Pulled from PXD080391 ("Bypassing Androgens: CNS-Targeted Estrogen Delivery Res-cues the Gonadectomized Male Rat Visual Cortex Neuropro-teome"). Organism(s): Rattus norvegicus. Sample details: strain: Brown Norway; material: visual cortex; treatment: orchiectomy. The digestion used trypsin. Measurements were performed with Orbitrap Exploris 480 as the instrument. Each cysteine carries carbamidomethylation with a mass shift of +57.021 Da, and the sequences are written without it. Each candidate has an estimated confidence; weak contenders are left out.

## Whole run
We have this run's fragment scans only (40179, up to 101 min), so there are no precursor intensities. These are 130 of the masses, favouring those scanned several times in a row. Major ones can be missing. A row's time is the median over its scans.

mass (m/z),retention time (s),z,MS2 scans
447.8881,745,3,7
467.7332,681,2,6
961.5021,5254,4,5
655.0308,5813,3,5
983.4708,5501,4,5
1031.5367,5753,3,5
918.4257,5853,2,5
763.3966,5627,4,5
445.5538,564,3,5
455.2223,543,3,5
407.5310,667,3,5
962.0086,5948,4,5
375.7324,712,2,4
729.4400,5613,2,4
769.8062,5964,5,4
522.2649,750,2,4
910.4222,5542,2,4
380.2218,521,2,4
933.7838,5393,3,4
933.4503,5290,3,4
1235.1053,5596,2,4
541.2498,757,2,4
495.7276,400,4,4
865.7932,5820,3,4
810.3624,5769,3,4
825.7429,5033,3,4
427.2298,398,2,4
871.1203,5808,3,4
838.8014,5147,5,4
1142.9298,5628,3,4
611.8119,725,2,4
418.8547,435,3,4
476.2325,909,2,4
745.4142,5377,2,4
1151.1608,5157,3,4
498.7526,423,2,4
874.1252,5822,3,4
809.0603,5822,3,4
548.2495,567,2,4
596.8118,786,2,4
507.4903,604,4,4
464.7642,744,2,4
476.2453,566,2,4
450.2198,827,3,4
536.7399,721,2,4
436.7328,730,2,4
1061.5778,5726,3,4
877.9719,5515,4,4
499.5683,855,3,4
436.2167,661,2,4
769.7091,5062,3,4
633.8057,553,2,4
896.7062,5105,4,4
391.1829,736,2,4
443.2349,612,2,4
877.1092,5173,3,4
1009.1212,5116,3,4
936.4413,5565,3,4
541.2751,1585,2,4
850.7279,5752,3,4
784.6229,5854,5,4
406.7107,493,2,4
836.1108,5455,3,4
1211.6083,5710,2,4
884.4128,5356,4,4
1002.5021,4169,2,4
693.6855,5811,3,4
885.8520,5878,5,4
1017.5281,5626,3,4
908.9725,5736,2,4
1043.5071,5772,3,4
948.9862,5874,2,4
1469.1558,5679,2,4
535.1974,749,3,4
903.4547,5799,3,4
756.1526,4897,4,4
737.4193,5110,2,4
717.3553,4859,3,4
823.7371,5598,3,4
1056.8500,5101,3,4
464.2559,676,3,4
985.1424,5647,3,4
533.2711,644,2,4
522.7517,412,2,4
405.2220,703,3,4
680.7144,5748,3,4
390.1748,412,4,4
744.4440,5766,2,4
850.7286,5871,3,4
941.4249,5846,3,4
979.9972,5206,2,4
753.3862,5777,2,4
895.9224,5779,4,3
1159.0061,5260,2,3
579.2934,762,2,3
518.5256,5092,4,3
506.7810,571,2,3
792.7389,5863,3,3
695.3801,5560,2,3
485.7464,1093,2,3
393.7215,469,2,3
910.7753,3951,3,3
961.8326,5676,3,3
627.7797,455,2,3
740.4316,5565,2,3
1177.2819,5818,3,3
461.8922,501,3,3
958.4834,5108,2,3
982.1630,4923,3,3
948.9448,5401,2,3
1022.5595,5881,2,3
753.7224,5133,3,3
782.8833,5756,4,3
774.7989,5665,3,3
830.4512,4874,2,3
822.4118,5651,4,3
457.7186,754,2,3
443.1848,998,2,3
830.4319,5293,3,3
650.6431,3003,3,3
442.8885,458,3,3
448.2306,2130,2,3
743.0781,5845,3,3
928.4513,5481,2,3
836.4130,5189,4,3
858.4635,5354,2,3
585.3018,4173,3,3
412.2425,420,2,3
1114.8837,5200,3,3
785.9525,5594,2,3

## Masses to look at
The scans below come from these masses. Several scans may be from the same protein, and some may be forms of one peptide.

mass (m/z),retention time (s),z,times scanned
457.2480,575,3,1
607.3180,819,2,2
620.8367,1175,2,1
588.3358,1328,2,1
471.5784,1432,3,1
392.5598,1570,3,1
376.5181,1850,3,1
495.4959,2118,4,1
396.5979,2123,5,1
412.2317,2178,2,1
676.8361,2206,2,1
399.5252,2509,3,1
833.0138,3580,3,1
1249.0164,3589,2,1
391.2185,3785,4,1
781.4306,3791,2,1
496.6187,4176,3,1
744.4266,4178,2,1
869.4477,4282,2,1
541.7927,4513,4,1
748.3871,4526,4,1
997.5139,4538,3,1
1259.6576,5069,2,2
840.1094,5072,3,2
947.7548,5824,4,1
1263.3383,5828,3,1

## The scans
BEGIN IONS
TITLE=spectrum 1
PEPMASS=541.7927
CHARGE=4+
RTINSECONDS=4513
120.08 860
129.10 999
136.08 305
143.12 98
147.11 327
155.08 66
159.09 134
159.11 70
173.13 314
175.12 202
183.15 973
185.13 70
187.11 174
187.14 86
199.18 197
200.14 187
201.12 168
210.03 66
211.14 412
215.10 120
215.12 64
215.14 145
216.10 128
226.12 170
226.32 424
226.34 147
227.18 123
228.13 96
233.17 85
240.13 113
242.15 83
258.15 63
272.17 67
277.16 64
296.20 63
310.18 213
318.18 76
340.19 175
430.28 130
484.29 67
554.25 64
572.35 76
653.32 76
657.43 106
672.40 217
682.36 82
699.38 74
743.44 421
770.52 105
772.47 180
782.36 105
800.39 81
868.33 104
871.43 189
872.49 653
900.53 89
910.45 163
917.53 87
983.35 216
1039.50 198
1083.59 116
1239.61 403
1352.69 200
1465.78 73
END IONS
Candidate: NKLQSQLLSIEKEVDEYK (prob. 0.99)
From: Dynamin-1 (Dnm1, P21575)
Assigned peaks:
147.11,y1
310.18,y2
554.25,y4
653.32,y5
782.36,y6
910.45,y7
1039.50,y8
1239.61,y10
1352.69,y11
1465.78,y12
484.29,b4
699.38,b6
129.10,y1-H2O
226.12,b2-NH3
277.16,b5-H2O++
682.36,b6-NH3
136.08,immonium Y

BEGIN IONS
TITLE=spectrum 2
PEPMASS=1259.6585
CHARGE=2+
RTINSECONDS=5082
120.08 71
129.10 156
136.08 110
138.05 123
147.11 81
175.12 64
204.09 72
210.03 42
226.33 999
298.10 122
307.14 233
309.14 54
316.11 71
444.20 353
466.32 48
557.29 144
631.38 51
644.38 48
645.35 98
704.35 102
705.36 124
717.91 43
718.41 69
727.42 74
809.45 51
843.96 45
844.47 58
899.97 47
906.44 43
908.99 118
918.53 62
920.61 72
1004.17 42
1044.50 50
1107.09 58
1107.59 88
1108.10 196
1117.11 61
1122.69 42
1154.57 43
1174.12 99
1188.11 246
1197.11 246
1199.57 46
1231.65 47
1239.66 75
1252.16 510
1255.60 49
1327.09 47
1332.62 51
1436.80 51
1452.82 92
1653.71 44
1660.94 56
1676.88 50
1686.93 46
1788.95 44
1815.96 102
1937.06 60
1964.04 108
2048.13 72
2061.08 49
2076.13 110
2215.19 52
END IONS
Candidate: RPLVLQLVNSTTEYAEFLHCK (prob. 0.90)
From: Dynamin-1 (Dnm1, P21575)
Assigned peaks:
147.11,y1
307.14,y2
444.20,y3
557.29,y4
704.35,y5
906.44,y15++
466.32,b4
129.10,y1-H2O
717.91,b13-NH3++
120.08,immonium F
136.08,immonium Y
718.41,b13-NH3++ 13C

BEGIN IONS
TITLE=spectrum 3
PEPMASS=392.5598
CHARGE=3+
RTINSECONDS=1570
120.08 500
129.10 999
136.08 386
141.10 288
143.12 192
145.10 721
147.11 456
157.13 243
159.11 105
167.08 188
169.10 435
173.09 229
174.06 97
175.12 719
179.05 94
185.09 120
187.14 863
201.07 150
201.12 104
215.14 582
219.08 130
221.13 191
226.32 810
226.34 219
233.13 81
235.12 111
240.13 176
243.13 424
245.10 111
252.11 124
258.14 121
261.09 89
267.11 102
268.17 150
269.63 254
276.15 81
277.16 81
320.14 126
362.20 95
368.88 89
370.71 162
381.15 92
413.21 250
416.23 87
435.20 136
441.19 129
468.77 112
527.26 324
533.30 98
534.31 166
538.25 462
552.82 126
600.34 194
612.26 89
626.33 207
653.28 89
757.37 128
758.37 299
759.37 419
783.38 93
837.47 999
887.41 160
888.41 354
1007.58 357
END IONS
Candidate: APAVPPARPGSR (prob. 0.99)
From: Dynamin-1 (Dnm1, P21575)
Assigned peaks:
175.12,y1
416.23,y4
370.71,y7++
837.47,y8
468.77,y9++
1007.58,y10
552.82,y11++
368.88,y11+++
169.10,b2
240.13,b3
533.30,b6
362.20,y7-NH3++
141.10,a2
268.17,internal PAV
Likely co-fragmented peptide: ATLEMVNHEK (3+), giving y1 147.11, b2 173.09, y2 276.15, y3 413.21, y4 527.26, y5 626.33, y6 757.37, b7 759.37

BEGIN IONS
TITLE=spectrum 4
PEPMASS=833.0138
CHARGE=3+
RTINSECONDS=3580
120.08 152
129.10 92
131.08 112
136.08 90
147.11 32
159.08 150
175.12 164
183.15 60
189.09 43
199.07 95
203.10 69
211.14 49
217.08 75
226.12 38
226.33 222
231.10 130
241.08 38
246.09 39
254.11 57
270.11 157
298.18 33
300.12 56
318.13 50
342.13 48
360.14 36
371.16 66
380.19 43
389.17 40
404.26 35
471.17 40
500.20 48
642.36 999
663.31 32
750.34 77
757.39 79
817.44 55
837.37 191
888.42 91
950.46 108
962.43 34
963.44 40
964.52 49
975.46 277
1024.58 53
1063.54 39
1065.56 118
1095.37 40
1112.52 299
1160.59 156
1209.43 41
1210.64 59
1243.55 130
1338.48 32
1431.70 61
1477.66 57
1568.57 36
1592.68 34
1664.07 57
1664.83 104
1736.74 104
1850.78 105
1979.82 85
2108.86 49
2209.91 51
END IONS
Candidate: ASETEENGSDSFMHSMDPQLER (prob. 0.99)
From: Dynamin-1 (Dnm1, P21575)
Assigned peaks:
175.12,y1
642.36,y5
757.39,y6
888.42,y7
975.46,y8
1112.52,y9
1243.55,y10
1477.66,y12
1592.68,y13
1736.74,y15
1850.78,y16
1979.82,y17
2108.86,y18
2209.91,y19
159.08,b2
389.17,b4
270.11,b3-H2O
371.16,b4-H2O
500.20,b5-H2O
131.08,a2
189.09,internal SE-CO
199.07,internal SE-H2O
203.10,internal ET-CO
217.08,internal SE
226.12,internal PQ
231.10,internal ET
300.12,internal SET-H2O
318.13,internal SET
342.13,internal ETE-H2O
360.14,internal ETE
471.17,internal HSMD
120.08,immonium F

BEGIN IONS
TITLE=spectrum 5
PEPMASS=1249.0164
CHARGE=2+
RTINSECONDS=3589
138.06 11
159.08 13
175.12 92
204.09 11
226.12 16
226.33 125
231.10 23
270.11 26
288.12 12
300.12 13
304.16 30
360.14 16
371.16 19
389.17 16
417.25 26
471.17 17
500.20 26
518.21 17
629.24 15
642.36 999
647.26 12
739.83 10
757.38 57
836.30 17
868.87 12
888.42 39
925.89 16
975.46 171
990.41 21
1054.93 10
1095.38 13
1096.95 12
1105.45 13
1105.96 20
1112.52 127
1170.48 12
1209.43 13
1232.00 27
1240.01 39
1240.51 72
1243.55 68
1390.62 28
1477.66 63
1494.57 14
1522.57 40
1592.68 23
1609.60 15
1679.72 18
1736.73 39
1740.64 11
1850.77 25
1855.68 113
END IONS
Same neutral mass as scan 4, at another charge and at about the same time. The peaks in common include that scan's y7, y8, y9, y10, y12, y13, y15 and y16.
Candidate: ASETEENGSDSFMHSMDPQLER (prob. 0.99)
From: Dynamin-1 (Dnm1, P21575)
Assigned peaks:
175.12,y1
304.16,y2
417.25,y3
642.36,y5
757.38,y6
888.42,y7
975.46,y8
1112.52,y9
1243.55,y10
1390.62,y11
1477.66,y12
1592.68,y13
1679.72,y14
1736.73,y15
868.87,y15++
1850.77,y16
925.89,y16++
990.41,y17++
1054.93,y18++
1105.45,y19++
159.08,b2
288.12,b3
389.17,b4
518.21,b5
647.26,b6
1522.57,b14
1609.60,b15
1740.64,b16
1855.68,b17
1096.95,y19-NH3++
270.11,b3-H2O
371.16,b4-H2O
500.20,b5-H2O
629.24,b6-H2O
1494.57,a14
1240.01,prec-H2O++
1240.51,prec-NH3++
226.12,internal PQ
231.10,internal ET
360.14,internal ETE
471.17,internal HSMD
1105.96,y19++ 13C

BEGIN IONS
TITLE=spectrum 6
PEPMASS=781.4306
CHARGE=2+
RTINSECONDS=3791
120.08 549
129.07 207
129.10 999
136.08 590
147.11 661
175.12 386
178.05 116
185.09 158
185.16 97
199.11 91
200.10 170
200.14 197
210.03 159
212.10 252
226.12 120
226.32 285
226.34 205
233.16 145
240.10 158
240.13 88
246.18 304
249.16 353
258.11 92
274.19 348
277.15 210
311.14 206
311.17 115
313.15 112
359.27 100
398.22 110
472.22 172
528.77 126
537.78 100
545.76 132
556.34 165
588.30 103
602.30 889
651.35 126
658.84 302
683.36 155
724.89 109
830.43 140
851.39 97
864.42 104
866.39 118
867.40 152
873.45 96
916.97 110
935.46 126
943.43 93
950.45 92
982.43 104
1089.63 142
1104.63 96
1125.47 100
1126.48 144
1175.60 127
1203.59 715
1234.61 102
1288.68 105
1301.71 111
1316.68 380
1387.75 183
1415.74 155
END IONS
Candidate: IFHERFPFELVK (prob. 0.50); else IFHERFPFEIVK (prob. 0.50)
Mass alone cannot separate the I and L versions.
From: Dynamin-1 (Dnm1, P21575) (or a close relative)
Assigned peaks (best match):
147.11,y1
246.18,y2
359.27,y3
1301.71,y10
651.35,y10++
724.89,y11++
398.22,b3
683.36,b5
830.43,b6
537.78,b8++
1203.59,b9
602.30,b9++
1316.68,b10
658.84,b10++
1415.74,b11
129.10,y1-H2O
233.16,a2
1175.60,a9
1288.68,a10
1387.75,a11
120.08,immonium F

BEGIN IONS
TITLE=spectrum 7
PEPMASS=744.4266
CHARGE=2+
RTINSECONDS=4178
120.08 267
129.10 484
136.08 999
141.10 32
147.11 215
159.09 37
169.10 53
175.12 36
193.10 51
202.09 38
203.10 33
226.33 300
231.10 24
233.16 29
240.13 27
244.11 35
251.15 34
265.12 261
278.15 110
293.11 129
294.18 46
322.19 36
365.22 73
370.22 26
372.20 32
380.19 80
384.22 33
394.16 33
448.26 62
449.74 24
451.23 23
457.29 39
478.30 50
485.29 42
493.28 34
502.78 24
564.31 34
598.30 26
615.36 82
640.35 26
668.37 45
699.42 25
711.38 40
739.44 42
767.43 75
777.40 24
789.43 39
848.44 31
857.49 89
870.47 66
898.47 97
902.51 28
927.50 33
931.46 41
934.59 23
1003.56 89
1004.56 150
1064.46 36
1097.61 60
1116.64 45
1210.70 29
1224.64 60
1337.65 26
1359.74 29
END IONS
Candidate: KGWLTINNIGIMK (prob. 0.99)
From: Dynamin-1 (Dnm1, P21575)
Assigned peaks:
147.11,y1
278.15,y2
448.26,y4
789.43,y7
902.51,y8
1003.56,y9
1116.64,y10
1359.74,y12
372.20,b3
485.29,b4
699.42,b6
927.50,b8
1097.61,b10
1210.70,b11
129.10,y1-H2O
493.28,y9-H2O++
169.10,b2-NH3
457.29,a4
159.09,immonium W
Likely co-fragmented peptide: YETEKNNGAGYFLEHLAFK (3+), giving b2 293.11, y2 294.18, y3 365.22, b3 394.16, y4 478.30, y5 615.36, y7 857.49, y8 1004.56, b10 1064.46, y10 1224.64

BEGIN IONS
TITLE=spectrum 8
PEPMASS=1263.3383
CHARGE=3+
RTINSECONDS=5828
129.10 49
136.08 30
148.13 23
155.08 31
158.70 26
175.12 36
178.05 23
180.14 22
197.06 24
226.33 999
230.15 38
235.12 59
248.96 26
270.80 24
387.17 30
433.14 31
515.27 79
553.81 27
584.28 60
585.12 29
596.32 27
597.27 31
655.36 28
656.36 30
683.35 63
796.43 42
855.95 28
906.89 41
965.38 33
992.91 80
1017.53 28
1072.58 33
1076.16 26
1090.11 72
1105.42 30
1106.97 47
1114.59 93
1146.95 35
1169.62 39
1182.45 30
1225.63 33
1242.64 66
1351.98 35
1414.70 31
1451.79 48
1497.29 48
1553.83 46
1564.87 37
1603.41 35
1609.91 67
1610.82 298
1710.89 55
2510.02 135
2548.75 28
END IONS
Candidate: VYSPHVLNLTLVDLPGMTKVPVGDQPPDIEFQIR (prob. 0.90)
From: Dynamin-1 (Dnm1, P21575)
Assigned peaks:
175.12,y1
1017.53,y8
1114.59,y9
1242.64,y10
1414.70,y12
1610.82,y14
1146.95,y31+++
584.28,b5
683.35,b6
796.43,b7
1451.79,b13
1564.87,b14
1225.63,y10-NH3
655.36,a6
387.17,internal PGMT
515.27,internal PGMTK
136.08,immonium Y

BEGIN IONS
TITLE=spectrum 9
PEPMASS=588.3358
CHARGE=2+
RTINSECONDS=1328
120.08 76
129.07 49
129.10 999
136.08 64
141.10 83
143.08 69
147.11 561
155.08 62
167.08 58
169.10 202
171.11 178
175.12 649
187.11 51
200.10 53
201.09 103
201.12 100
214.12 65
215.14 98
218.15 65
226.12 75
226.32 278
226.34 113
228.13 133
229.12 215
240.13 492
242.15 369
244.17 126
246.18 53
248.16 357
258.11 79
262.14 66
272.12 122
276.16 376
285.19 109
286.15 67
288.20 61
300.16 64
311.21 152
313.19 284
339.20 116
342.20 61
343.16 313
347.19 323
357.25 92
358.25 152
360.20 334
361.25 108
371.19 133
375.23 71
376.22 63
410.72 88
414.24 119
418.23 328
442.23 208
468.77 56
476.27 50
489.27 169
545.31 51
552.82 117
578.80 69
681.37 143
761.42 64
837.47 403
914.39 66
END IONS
The same neutral mass as scan 3, in a different charge state, but 4 min earlier. Shared peaks include that scan's b2, b3, y1, y8, y9++ and y11++.
Candidate: APAVPPARPGSR (prob. 0.90)
From: Dynamin-1 (Dnm1, P21575)
Assigned peaks:
175.12,y1
837.47,y8
468.77,y9++
552.82,y11++
169.10,b2
240.13,b3
339.20,b4
410.72,y8-NH3++
141.10,a2
311.21,a4

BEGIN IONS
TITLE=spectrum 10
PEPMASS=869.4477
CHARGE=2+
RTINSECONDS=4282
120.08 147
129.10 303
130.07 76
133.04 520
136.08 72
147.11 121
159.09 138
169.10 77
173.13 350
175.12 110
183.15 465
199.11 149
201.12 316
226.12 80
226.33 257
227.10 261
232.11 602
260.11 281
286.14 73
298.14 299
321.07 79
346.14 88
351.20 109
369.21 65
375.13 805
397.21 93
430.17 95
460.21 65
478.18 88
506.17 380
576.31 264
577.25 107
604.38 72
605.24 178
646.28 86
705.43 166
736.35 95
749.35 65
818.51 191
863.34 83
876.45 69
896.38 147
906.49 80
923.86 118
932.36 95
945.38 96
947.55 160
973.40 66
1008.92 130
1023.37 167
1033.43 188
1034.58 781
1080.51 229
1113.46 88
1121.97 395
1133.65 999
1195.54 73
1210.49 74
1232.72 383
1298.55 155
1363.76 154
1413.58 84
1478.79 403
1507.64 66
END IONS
Candidate: CVDMVVSELTSTIRK (prob. 0.99)
From: Dynamin-1 (Dnm1, P21575)
Assigned peaks:
147.11,y1
604.38,y5
705.43,y6
818.51,y7
947.55,y8
1034.58,y9
1133.65,y10
1232.72,y11
1363.76,y12
1478.79,y13
260.11,b2
375.13,b3
506.17,b4
605.24,b5
129.10,y1-H2O
133.04,a1
232.11,a2
478.18,a4
577.25,a5
346.14,internal VDM

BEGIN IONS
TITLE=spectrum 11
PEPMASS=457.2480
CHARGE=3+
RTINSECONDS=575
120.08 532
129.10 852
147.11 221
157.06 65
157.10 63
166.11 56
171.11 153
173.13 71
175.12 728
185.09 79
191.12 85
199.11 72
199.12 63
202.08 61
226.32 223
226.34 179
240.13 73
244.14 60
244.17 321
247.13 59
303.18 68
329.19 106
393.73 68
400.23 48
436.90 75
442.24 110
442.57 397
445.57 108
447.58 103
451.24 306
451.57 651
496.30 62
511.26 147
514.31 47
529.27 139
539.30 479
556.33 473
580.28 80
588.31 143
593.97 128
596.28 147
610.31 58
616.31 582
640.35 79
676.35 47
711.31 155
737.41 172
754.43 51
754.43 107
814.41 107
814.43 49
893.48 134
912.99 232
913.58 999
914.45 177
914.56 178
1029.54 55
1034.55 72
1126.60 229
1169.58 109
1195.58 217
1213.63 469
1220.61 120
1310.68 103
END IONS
Candidate: RSPTSSPTPQRR (prob. 0.99)
From: Dynamin-1 (Dnm1, P21575)
Assigned peaks:
175.12,y1
166.11,y2++
556.33,y4
329.19,y5++
754.43,y6
1029.54,y9
1126.60,y10
1213.63,y11
244.14,b2
442.24,b4
529.27,b5
616.31,b6
814.41,b8
539.30,y4-NH3
640.35,y5-NH3
737.41,y6-NH3
511.26,b5-H2O
588.31,a6
451.24,prec-H2O+++
451.57,prec-NH3+++
157.10,internal SP-CO
171.11,internal PT-CO
185.09,internal SP
199.11,internal PT

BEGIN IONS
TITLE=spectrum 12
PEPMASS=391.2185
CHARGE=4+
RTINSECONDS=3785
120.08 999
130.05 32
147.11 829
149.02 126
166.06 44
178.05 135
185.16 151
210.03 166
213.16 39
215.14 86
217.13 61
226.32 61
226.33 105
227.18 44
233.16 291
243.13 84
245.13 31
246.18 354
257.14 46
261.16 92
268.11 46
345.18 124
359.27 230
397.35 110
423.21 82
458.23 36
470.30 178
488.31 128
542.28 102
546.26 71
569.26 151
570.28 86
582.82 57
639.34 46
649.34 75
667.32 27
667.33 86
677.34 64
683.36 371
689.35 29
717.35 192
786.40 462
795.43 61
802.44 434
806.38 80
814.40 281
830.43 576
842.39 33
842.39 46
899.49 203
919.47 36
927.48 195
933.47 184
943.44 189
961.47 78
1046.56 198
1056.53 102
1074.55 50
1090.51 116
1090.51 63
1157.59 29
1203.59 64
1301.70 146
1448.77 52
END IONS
Candidate: IFHERFPFELVK (prob. 0.50); else IFHERFPFEIVK (prob. 0.50)
Mass alone cannot separate the I and L versions.
From: Dynamin-1 (Dnm1, P21575) (or a close relative)
Assigned peaks (best match):
147.11,y1
246.18,y2
359.27,y3
488.31,y4
582.82,y9++
1301.70,y10
1448.77,y11
261.16,b2
683.36,b5
830.43,b6
927.48,b7
1074.55,b8
1203.59,b9
470.30,y4-H2O
233.16,a2
802.44,a6
899.49,a7
1046.56,a8
185.16,internal LV-CO
213.16,internal LV
215.14,internal EL-CO
217.13,internal FP-CO
243.13,internal EL
245.13,internal FP
423.21,internal HER
570.28,internal FHER
120.08,immonium F

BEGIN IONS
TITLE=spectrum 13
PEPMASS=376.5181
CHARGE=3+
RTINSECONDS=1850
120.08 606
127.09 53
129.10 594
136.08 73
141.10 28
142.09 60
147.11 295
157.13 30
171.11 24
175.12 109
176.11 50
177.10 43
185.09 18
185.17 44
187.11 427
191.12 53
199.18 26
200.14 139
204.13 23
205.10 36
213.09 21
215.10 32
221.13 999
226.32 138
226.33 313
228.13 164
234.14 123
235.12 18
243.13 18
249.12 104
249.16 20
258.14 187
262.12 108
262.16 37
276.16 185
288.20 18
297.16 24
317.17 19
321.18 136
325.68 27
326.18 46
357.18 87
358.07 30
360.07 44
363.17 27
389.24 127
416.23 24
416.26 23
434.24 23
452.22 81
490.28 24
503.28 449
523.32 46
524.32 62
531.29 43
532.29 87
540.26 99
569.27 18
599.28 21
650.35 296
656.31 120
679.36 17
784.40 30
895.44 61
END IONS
Candidate: DVEKGFMSSK (prob. 0.99)
From: Dynamin-1 (Dnm1, P21575) (or a close relative)
Assigned peaks:
147.11,y1
234.14,y2
321.18,y3
452.22,y4
599.28,y5
656.31,y6
784.40,y7
215.10,b2
129.10,y1-H2O
895.44,y8-H2O
187.11,a2
120.08,immonium F

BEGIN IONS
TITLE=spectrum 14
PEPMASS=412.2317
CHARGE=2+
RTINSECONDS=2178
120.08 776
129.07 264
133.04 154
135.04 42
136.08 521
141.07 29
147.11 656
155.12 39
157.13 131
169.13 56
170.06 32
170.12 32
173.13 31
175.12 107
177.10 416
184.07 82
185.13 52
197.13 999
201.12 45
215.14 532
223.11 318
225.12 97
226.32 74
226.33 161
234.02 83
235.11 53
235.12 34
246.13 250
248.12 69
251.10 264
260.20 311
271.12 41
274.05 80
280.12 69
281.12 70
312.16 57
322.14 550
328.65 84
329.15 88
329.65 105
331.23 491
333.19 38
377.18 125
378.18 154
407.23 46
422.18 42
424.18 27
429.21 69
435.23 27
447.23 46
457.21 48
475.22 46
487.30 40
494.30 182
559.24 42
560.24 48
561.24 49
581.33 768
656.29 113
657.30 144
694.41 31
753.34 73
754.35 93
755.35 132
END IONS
Candidate: EISYAIK (prob. 0.99)
From: Dynamin-1 (Dnm1, P21575) (or a close relative)
Assigned peaks:
147.11,y1
260.20,y2
331.23,y3
494.30,y4
581.33,y5
694.41,y6
225.12,b2-H2O
312.16,b3-H2O
475.22,b4-H2O
215.14,a2
322.14,internal SYA
136.08,immonium Y
Likely co-fragmented peptide: GFCLPPHCSR (3+), giving y1 175.12, y3 422.18, y4 559.24, y5 656.29, y6 753.34

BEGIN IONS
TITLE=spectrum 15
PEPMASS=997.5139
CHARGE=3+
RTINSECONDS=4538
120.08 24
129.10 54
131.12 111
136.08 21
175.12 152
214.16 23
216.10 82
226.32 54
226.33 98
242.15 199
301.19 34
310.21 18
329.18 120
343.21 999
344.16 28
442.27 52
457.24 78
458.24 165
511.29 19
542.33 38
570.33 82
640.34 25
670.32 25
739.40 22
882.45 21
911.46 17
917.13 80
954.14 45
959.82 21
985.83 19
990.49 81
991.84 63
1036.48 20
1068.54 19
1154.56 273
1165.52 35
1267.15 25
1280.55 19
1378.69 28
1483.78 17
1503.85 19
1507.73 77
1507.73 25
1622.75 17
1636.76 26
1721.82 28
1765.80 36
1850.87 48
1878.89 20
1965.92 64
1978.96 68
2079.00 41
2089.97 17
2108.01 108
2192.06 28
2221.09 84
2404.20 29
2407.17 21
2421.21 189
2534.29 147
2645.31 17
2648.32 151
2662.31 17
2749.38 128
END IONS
Candidate: LQSQLLSIEKEVDEYKNFRPDDPAR (prob. 0.99)
From: Dynamin-1 (Dnm1, P21575)
Assigned peaks:
175.12,y1
343.21,y3
458.24,y4
670.32,y6
1378.69,y11
1507.73,y12
1622.75,y13
1721.82,y14
1850.87,y15
1978.96,y16
2108.01,y17
2221.09,y18
1154.56,y19++
2421.21,y20
2534.29,y21
2749.38,y23
917.13,y23+++
959.82,y24+++
242.15,b2
329.18,b3
457.24,b4
570.33,b5
1267.15,b21++
2648.32,b22
2404.20,y20-NH3
2645.31,y22-NH3
214.16,a2
301.19,a3
542.33,a5
991.84,prec-NH3+++
216.10,internal QS
344.16,internal QSQ
442.27,internal SQLL
120.08,immonium F
136.08,immonium Y

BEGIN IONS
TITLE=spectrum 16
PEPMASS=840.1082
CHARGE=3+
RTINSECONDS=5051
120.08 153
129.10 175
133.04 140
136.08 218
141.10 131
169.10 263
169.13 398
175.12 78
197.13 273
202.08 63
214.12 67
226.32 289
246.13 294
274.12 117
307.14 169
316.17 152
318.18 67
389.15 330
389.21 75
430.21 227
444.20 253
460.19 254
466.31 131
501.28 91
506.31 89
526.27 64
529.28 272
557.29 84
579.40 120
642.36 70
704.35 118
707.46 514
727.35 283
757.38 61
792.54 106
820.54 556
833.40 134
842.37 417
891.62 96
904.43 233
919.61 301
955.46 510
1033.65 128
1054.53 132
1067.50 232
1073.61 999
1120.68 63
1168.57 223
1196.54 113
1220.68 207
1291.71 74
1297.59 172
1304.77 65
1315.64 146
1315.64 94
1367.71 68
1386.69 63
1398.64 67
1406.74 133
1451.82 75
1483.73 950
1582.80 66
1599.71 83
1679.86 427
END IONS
The same neutral mass as scan 2, in a different charge state. Recurring here: that scan's b4, y2, y3, y4 and y5.
Candidate: RPLVLQLVNSTTEYAEFLHCK (prob. 0.99)
From: Dynamin-1 (Dnm1, P21575)
Assigned peaks:
307.14,y2
444.20,y3
557.29,y4
704.35,y5
833.40,y6
904.43,y7
1067.50,y8
1196.54,y9
1297.59,y10
1398.64,y11
1599.71,y13
466.31,b4
579.40,b5
707.46,b6
820.54,b7
919.61,b8
1033.65,b9
1120.68,b10
1451.82,b13
129.10,y1-H2O
175.12,b3-H2O++
1304.77,b12-H2O
792.54,a7
891.62,a8
120.08,immonium F
133.04,immonium C(cam)
136.08,immonium Y

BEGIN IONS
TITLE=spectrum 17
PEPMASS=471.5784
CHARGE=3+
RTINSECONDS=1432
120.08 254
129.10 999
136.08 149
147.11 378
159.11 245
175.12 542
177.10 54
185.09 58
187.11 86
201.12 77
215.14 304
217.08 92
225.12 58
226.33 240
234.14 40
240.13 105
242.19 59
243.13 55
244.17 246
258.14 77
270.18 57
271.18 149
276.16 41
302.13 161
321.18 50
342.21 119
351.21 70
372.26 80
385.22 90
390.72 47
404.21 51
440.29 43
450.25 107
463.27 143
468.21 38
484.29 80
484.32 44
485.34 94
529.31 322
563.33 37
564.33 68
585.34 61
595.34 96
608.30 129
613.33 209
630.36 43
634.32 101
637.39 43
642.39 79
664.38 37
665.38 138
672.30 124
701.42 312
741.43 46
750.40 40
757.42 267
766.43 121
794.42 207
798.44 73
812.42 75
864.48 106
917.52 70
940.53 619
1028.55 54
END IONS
Compared with scan 13, the neutral mass is about 285.18 Da heavier. The peaks in common include that scan's y1, y2 and y3.
Candidate: LRDVEKGFM[+15.9949]SSK (prob. 0.99)
From: Dynamin-1 (Dnm1, P21575)
Assigned peaks:
147.11,y1
234.14,y2
321.18,y3
468.21,y4
672.30,y6
385.22,b3
484.29,b4
613.33,b5
741.43,b6
798.44,b7
129.10,y1-H2O
404.21,y4-CH4SO
608.30,y6-CH4SO
390.72,b7-H2O++
1028.55,b9-CH4SO
585.34,a5
450.25,prec-CH4SO+++
120.08,immonium F

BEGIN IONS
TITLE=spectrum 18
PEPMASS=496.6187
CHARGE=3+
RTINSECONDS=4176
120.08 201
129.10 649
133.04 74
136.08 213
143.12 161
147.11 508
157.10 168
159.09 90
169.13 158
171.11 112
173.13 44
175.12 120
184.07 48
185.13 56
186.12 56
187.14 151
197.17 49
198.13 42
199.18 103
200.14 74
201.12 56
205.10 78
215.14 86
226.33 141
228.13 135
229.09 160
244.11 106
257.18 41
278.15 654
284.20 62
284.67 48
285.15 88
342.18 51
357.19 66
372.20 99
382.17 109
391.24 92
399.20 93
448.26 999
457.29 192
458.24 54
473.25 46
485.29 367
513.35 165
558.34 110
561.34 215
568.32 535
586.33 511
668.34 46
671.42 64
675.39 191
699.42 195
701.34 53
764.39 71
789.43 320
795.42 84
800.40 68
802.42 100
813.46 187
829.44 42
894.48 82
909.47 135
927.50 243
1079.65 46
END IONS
The same neutral mass as scan 7, at another charge and at about the same time. Recurring here: scan 7's b3, b4, b6, b8, y1, y2, y4 and y7.
Candidate: KGWLTINNIGIMK (prob. 0.99)
From: Dynamin-1 (Dnm1, P21575)
Assigned peaks:
147.11,y1
278.15,y2
391.24,y3
448.26,y4
561.34,y5
675.39,y6
789.43,y7
186.12,b2
372.20,b3
485.29,b4
586.33,b5
699.42,b6
813.46,b7
927.50,b8
129.10,y1-H2O
568.32,b5-H2O
284.67,b5-H2O++
285.15,b5-NH3++
457.29,a4
558.34,a5
671.42,a6
143.12,internal IG-CO
171.11,internal IG
187.14,internal LT-CO
200.14,internal IN-CO
215.14,internal LT
228.13,internal IN
229.09,internal NN
244.11,internal GW
284.20,internal IGI
342.18,internal INN
357.19,internal GWL
399.20,internal NNIG
458.24,internal GWLT
159.09,immonium W

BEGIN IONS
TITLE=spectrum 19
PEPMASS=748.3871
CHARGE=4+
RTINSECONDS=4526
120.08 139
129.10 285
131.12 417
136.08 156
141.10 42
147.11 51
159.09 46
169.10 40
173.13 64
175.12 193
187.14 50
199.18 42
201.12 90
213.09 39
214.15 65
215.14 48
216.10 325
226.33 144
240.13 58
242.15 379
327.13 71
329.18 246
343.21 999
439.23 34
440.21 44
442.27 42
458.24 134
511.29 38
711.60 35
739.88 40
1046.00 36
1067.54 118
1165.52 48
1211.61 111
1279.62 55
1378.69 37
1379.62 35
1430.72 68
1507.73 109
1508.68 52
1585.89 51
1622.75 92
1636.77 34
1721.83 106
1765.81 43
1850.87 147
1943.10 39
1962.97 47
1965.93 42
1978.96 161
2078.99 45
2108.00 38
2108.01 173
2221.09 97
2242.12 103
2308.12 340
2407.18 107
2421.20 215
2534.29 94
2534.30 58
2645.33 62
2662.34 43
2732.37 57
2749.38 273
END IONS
The same neutral mass as scan 15, at another charge and at about the same time. The peaks in common include that scan's y14, y15, y16, y17, y18, y20, y21 and y23.
Candidate: LQSQLLSIEKEVDEYKNFRPDDPAR (prob. 0.99)
From: Dynamin-1 (Dnm1, P21575)
Assigned peaks:
175.12,y1
343.21,y3
458.24,y4
1378.69,y11
1507.73,y12
1622.75,y13
1721.83,y14
1850.87,y15
1978.96,y16
2108.01,y17
2221.09,y18
2308.12,y19
2421.20,y20
2534.29,y21
2662.34,y22
2749.38,y23
242.15,b2
329.18,b3
2645.33,y22-NH3
2732.37,y23-NH3
1430.72,y24-NH3++
439.23,b4-H2O
440.21,b4-NH3
214.15,a2
141.10,internal PA-CO
169.10,internal PA
173.13,internal LS-CO
201.12,internal LS
213.09,internal PD
216.10,internal QS
442.27,internal SQLL
120.08,immonium F
136.08,immonium Y

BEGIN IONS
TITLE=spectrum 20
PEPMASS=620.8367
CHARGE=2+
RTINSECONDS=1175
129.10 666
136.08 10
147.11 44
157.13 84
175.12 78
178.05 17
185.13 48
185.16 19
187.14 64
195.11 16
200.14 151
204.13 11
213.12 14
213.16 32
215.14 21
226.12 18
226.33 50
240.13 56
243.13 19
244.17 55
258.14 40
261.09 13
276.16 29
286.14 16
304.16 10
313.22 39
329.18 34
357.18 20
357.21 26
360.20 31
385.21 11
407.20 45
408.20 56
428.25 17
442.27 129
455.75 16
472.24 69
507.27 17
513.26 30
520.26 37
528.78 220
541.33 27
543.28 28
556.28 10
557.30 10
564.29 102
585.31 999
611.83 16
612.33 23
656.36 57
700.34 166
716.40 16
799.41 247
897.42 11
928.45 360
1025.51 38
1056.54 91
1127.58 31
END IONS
Candidate: IAKEVDPQGQR (prob. 0.99)
From: Dynamin-1 (Dnm1, P21575)
Assigned peaks:
175.12,y1
360.20,y3
585.31,y5
700.34,y6
799.41,y7
928.45,y8
1056.54,y9
528.78,y9++
1127.58,y10
564.29,y10++
185.13,b2
313.22,b3
442.27,b4
541.33,b5
656.36,b6
520.26,y9-NH3++
157.13,a2
611.83,prec-H2O++
200.14,internal AK
226.12,internal PQ
240.13,internal KE-H2O
258.14,internal KE
329.18,internal AKE
357.21,internal KEV
428.25,internal AKEV
472.24,internal KEVD
612.33,prec-H2O++ 13C

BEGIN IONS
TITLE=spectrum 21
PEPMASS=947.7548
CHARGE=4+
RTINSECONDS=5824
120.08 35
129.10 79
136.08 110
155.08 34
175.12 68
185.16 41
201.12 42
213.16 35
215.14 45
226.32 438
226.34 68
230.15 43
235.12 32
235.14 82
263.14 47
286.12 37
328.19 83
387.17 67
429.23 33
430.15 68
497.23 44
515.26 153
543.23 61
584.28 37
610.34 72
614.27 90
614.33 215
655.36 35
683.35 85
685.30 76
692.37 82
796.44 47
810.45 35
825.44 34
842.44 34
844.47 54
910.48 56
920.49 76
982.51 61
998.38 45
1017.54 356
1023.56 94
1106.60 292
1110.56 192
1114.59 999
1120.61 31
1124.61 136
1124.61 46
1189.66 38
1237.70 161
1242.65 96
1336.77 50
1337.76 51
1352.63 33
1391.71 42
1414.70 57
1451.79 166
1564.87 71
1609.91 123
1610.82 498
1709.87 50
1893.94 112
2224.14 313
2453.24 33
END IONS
Same neutral mass as scan 8, at another charge and at about the same time. The peaks in common include scan 8's b13, b14, y1, y8, y9, y10, y12 and y14.
Candidate: VYSPHVLNLTLVDLPGMTKVPVGDQPPDIEFQIR (prob. 0.99)
From: Dynamin-1 (Dnm1, P21575)
Assigned peaks:
175.12,y1
692.37,y5
920.49,y7
1017.54,y8
1114.59,y9
1242.65,y10
1414.70,y12
1610.82,y14
1709.87,y15
2224.14,y20
263.14,b2
584.28,b5
683.35,b6
796.44,b7
910.48,b8
1023.56,b9
1124.61,b10
1237.70,b11
1336.77,b12
1451.79,b13
1564.87,b14
1106.60,b10-H2O
610.34,b11-H2O++
235.14,a2
655.36,a6
155.08,internal PG
185.16,internal VL-CO
213.16,internal VL
215.14,internal LT
230.15,internal TK
235.12,internal PH
286.12,internal PGM
328.19,internal LVD
387.17,internal PGMT
429.23,internal TLVD
497.23,internal PVGDQ
515.26,internal PGMTK
614.33,internal PGMTKV
120.08,immonium F
136.08,immonium Y
1337.76,b12 13C

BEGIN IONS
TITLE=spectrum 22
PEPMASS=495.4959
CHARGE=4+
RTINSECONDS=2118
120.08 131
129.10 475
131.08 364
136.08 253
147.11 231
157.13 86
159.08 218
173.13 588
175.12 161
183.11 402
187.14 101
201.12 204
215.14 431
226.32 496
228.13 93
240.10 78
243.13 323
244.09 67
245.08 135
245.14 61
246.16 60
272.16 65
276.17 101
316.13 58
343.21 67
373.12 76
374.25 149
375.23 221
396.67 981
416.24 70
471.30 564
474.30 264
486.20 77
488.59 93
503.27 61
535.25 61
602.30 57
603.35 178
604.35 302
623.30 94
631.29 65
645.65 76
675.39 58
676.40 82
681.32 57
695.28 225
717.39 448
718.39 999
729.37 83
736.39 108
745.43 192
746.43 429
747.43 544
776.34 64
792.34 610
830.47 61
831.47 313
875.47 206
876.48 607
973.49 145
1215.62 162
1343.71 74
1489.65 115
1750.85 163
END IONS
Candidate: EVDEYKNFRPDDPARK (prob. 0.90)
From: Dynamin-1 (Dnm1, P21575)
Assigned peaks:
147.11,y1
374.25,y3
471.30,y4
1215.62,y10
1343.71,y11
1750.85,y14
129.10,y1-H2O
631.29,b10-NH3++
201.12,a2
120.08,immonium F
136.08,immonium Y

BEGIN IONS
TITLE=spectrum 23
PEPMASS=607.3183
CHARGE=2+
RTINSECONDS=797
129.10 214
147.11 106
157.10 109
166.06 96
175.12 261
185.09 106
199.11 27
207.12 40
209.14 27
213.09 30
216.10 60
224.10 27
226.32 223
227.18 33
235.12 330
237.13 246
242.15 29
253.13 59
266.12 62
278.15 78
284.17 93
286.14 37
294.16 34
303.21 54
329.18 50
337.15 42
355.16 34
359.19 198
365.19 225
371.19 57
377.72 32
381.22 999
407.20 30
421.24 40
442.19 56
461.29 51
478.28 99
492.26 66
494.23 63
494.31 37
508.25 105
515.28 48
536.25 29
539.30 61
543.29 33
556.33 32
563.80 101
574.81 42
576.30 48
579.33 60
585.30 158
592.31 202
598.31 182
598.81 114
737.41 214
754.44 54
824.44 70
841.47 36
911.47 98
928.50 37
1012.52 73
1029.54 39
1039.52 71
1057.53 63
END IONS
Compared with scan 11, this peptide measures about 156.10 Da lighter. Shared peaks include that scan's y1, y4, y6 and y9. Moved by the same mass: that scan's b4 to 286.14 (b3 here).
Candidate: SPTSSPTPQRR (prob. 0.99)
From: Dynamin-1 (Dnm1, P21575)
Assigned peaks:
175.12,y1
556.33,y4
754.44,y6
377.72,y6++
841.47,y7
421.24,y7++
928.50,y8
1029.54,y9
515.28,y9++
563.80,y10++
185.09,b2
286.14,b3
1039.52,b10
539.30,y4-NH3
737.41,y6-NH3
824.44,y7-NH3
911.47,y8-NH3
1012.52,y9-NH3
355.16,b4-H2O
442.19,b5-H2O
157.10,a2
598.31,prec-H2O++
598.81,prec-NH3++

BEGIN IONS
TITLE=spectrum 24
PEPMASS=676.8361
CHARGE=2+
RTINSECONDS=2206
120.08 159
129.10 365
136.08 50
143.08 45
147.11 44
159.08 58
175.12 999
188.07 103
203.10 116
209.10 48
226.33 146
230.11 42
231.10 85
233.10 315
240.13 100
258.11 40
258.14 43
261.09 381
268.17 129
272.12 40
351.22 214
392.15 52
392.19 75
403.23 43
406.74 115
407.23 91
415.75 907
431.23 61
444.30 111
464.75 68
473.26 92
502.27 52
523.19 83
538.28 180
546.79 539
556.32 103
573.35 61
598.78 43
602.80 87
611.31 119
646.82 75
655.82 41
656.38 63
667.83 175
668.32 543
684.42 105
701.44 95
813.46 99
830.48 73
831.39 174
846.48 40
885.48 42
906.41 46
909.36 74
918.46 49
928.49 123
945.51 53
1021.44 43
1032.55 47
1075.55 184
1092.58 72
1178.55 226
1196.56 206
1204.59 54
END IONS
Candidate: MEFDEKELRR (prob. 0.99)
From: Dynamin-1 (Dnm1, P21575)
Assigned peaks:
175.12,y1
444.30,y3
573.35,y4
701.44,y5
351.22,y5++
830.48,y6
415.75,y6++
945.51,y7
473.26,y7++
1092.58,y8
546.79,y8++
611.31,y9++
261.09,b2
523.19,b4
909.36,b7
1178.55,b9
556.32,y4-NH3
684.42,y5-NH3
813.46,y6-NH3
406.74,y6-H2O++
407.23,y6-NH3++
928.49,y7-NH3
464.75,y7-NH3++
1075.55,y8-NH3
538.28,y8-NH3++
1204.59,y9-NH3
602.80,y9-NH3++
233.10,a2
667.83,prec-H2O++
668.32,prec-NH3++
240.13,internal EK-H2O
258.14,internal EK
392.15,internal EFD
120.08,immonium F

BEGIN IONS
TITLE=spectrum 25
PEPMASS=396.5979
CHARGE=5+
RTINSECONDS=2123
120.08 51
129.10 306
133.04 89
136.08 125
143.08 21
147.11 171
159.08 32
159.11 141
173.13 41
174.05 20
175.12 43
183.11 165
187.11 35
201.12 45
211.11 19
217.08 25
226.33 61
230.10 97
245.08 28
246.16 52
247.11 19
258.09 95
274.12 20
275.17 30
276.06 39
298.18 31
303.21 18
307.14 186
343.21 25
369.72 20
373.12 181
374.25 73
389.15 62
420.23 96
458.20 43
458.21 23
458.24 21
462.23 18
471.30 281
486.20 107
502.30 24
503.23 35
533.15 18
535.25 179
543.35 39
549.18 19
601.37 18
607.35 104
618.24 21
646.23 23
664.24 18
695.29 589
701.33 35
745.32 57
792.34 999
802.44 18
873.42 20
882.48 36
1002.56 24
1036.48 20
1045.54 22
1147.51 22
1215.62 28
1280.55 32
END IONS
The same neutral mass as scan 22, in a different charge state and at about the same time. Shared peaks include scan 22's y1, y3, y4 and y10.
Candidate: EVDEYKNFRPDDPARK (prob. 0.90)
From: Dynamin-1 (Dnm1, P21575)
Assigned peaks:
147.11,y1
303.21,y2
374.25,y3
471.30,y4
1215.62,y10
129.10,y1-H2O
211.11,b2-H2O
618.24,b5-H2O
201.12,a2
120.08,immonium F
136.08,immonium Y

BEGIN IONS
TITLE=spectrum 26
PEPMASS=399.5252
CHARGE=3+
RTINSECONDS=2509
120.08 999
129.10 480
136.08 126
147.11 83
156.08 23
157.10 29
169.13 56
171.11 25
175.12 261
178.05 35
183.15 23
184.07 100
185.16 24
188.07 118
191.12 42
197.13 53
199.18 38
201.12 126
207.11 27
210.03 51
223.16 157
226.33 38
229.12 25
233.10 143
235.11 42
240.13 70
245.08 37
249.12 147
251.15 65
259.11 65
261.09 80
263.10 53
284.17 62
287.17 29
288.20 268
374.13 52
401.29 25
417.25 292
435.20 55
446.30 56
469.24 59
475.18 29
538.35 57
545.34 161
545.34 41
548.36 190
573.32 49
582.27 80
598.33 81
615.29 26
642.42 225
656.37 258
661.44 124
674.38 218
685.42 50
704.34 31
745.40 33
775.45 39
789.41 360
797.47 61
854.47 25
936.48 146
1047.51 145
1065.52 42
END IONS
Compared with scan 24, the neutral mass is about 156.10 Da lighter. Recurring here: scan 24's b2 and y1. Shifted by that mass: scan 24's y3 to 288.20 (y2 here), y4 to 417.25 (y3 here), y5 to 545.34 (y4 here), y6 to 674.38 (y5 here), y7 to 789.41 (y6 here).
Candidate: MEFDEKELR (prob. 0.99)
From: Dynamin-1 (Dnm1, P21575)
Assigned peaks:
175.12,y1
288.20,y2
417.25,y3
545.34,y4
674.38,y5
789.41,y6
936.48,y7
1065.52,y8
261.09,b2
656.37,y5-H2O
1047.51,y8-H2O
233.10,a2
235.11,internal FD-CO
245.08,internal DE
263.10,internal FD
120.08,immonium F

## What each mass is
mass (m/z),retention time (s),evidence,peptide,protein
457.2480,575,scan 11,RSPTSSPTPQRR,Dnm1
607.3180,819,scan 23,SPTSSPTPQRR,Dnm1
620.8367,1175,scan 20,IAKEVDPQGQR,Dnm1
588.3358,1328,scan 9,APAVPPARPGSR,Dnm1
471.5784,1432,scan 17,LRDVEKGFM[+15.9949]SSK,Dnm1
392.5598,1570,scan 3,APAVPPARPGSR,Dnm1
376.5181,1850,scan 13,DVEKGFMSSK,Dnm1 (or a close relative)
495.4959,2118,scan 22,EVDEYKNFRPDDPARK,Dnm1
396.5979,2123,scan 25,EVDEYKNFRPDDPARK,Dnm1
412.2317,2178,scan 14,EISYAIK,Dnm1 (or a close relative)
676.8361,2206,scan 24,MEFDEKELRR,Dnm1
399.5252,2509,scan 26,MEFDEKELR,Dnm1
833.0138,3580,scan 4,ASETEENGSDSFMHSMDPQLER,Dnm1
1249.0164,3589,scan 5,ASETEENGSDSFMHSMDPQLER,Dnm1
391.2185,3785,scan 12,IFHERFPFELVK (I or L uncertain),Dnm1 (or a close relative)
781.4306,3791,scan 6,IFHERFPFELVK (I or L uncertain),Dnm1 (or a close relative)
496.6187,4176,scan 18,KGWLTINNIGIMK,Dnm1
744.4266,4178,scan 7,KGWLTINNIGIMK,Dnm1
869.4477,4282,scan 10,CVDMVVSELTSTIRK,Dnm1
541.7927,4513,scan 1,NKLQSQLLSIEKEVDEYK,Dnm1
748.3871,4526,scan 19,LQSQLLSIEKEVDEYKNFRPDDPAR,Dnm1
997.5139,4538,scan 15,LQSQLLSIEKEVDEYKNFRPDDPAR,Dnm1
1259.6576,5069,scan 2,RPLVLQLVNSTTEYAEFLHCK,Dnm1
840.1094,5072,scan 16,RPLVLQLVNSTTEYAEFLHCK,Dnm1
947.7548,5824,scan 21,VYSPHVLNLTLVDLPGMTKVPVGDQPPDIEFQIR,Dnm1
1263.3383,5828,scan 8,VYSPHVLNLTLVDLPGMTKVPVGDQPPDIEFQIR,Dnm1

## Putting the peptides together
- Scans 1, 2, 3, 4, 5, 6, 7, 8, 9, 10, 11, 12, 13, 14, 15, 16, 17, 18, 19, 20, 21, 22, 23, 24, 25 and 26: 18 peptides of Dynamin-1 (Dnm1, P21575). These scans cover residues 67-87, 124-157, 189-199, 298-325, 365-393, 427-441, 523-535, 572-583, 636-657 and 773-796 of its 864 residues. 3 of the peptides could also come from a close relative.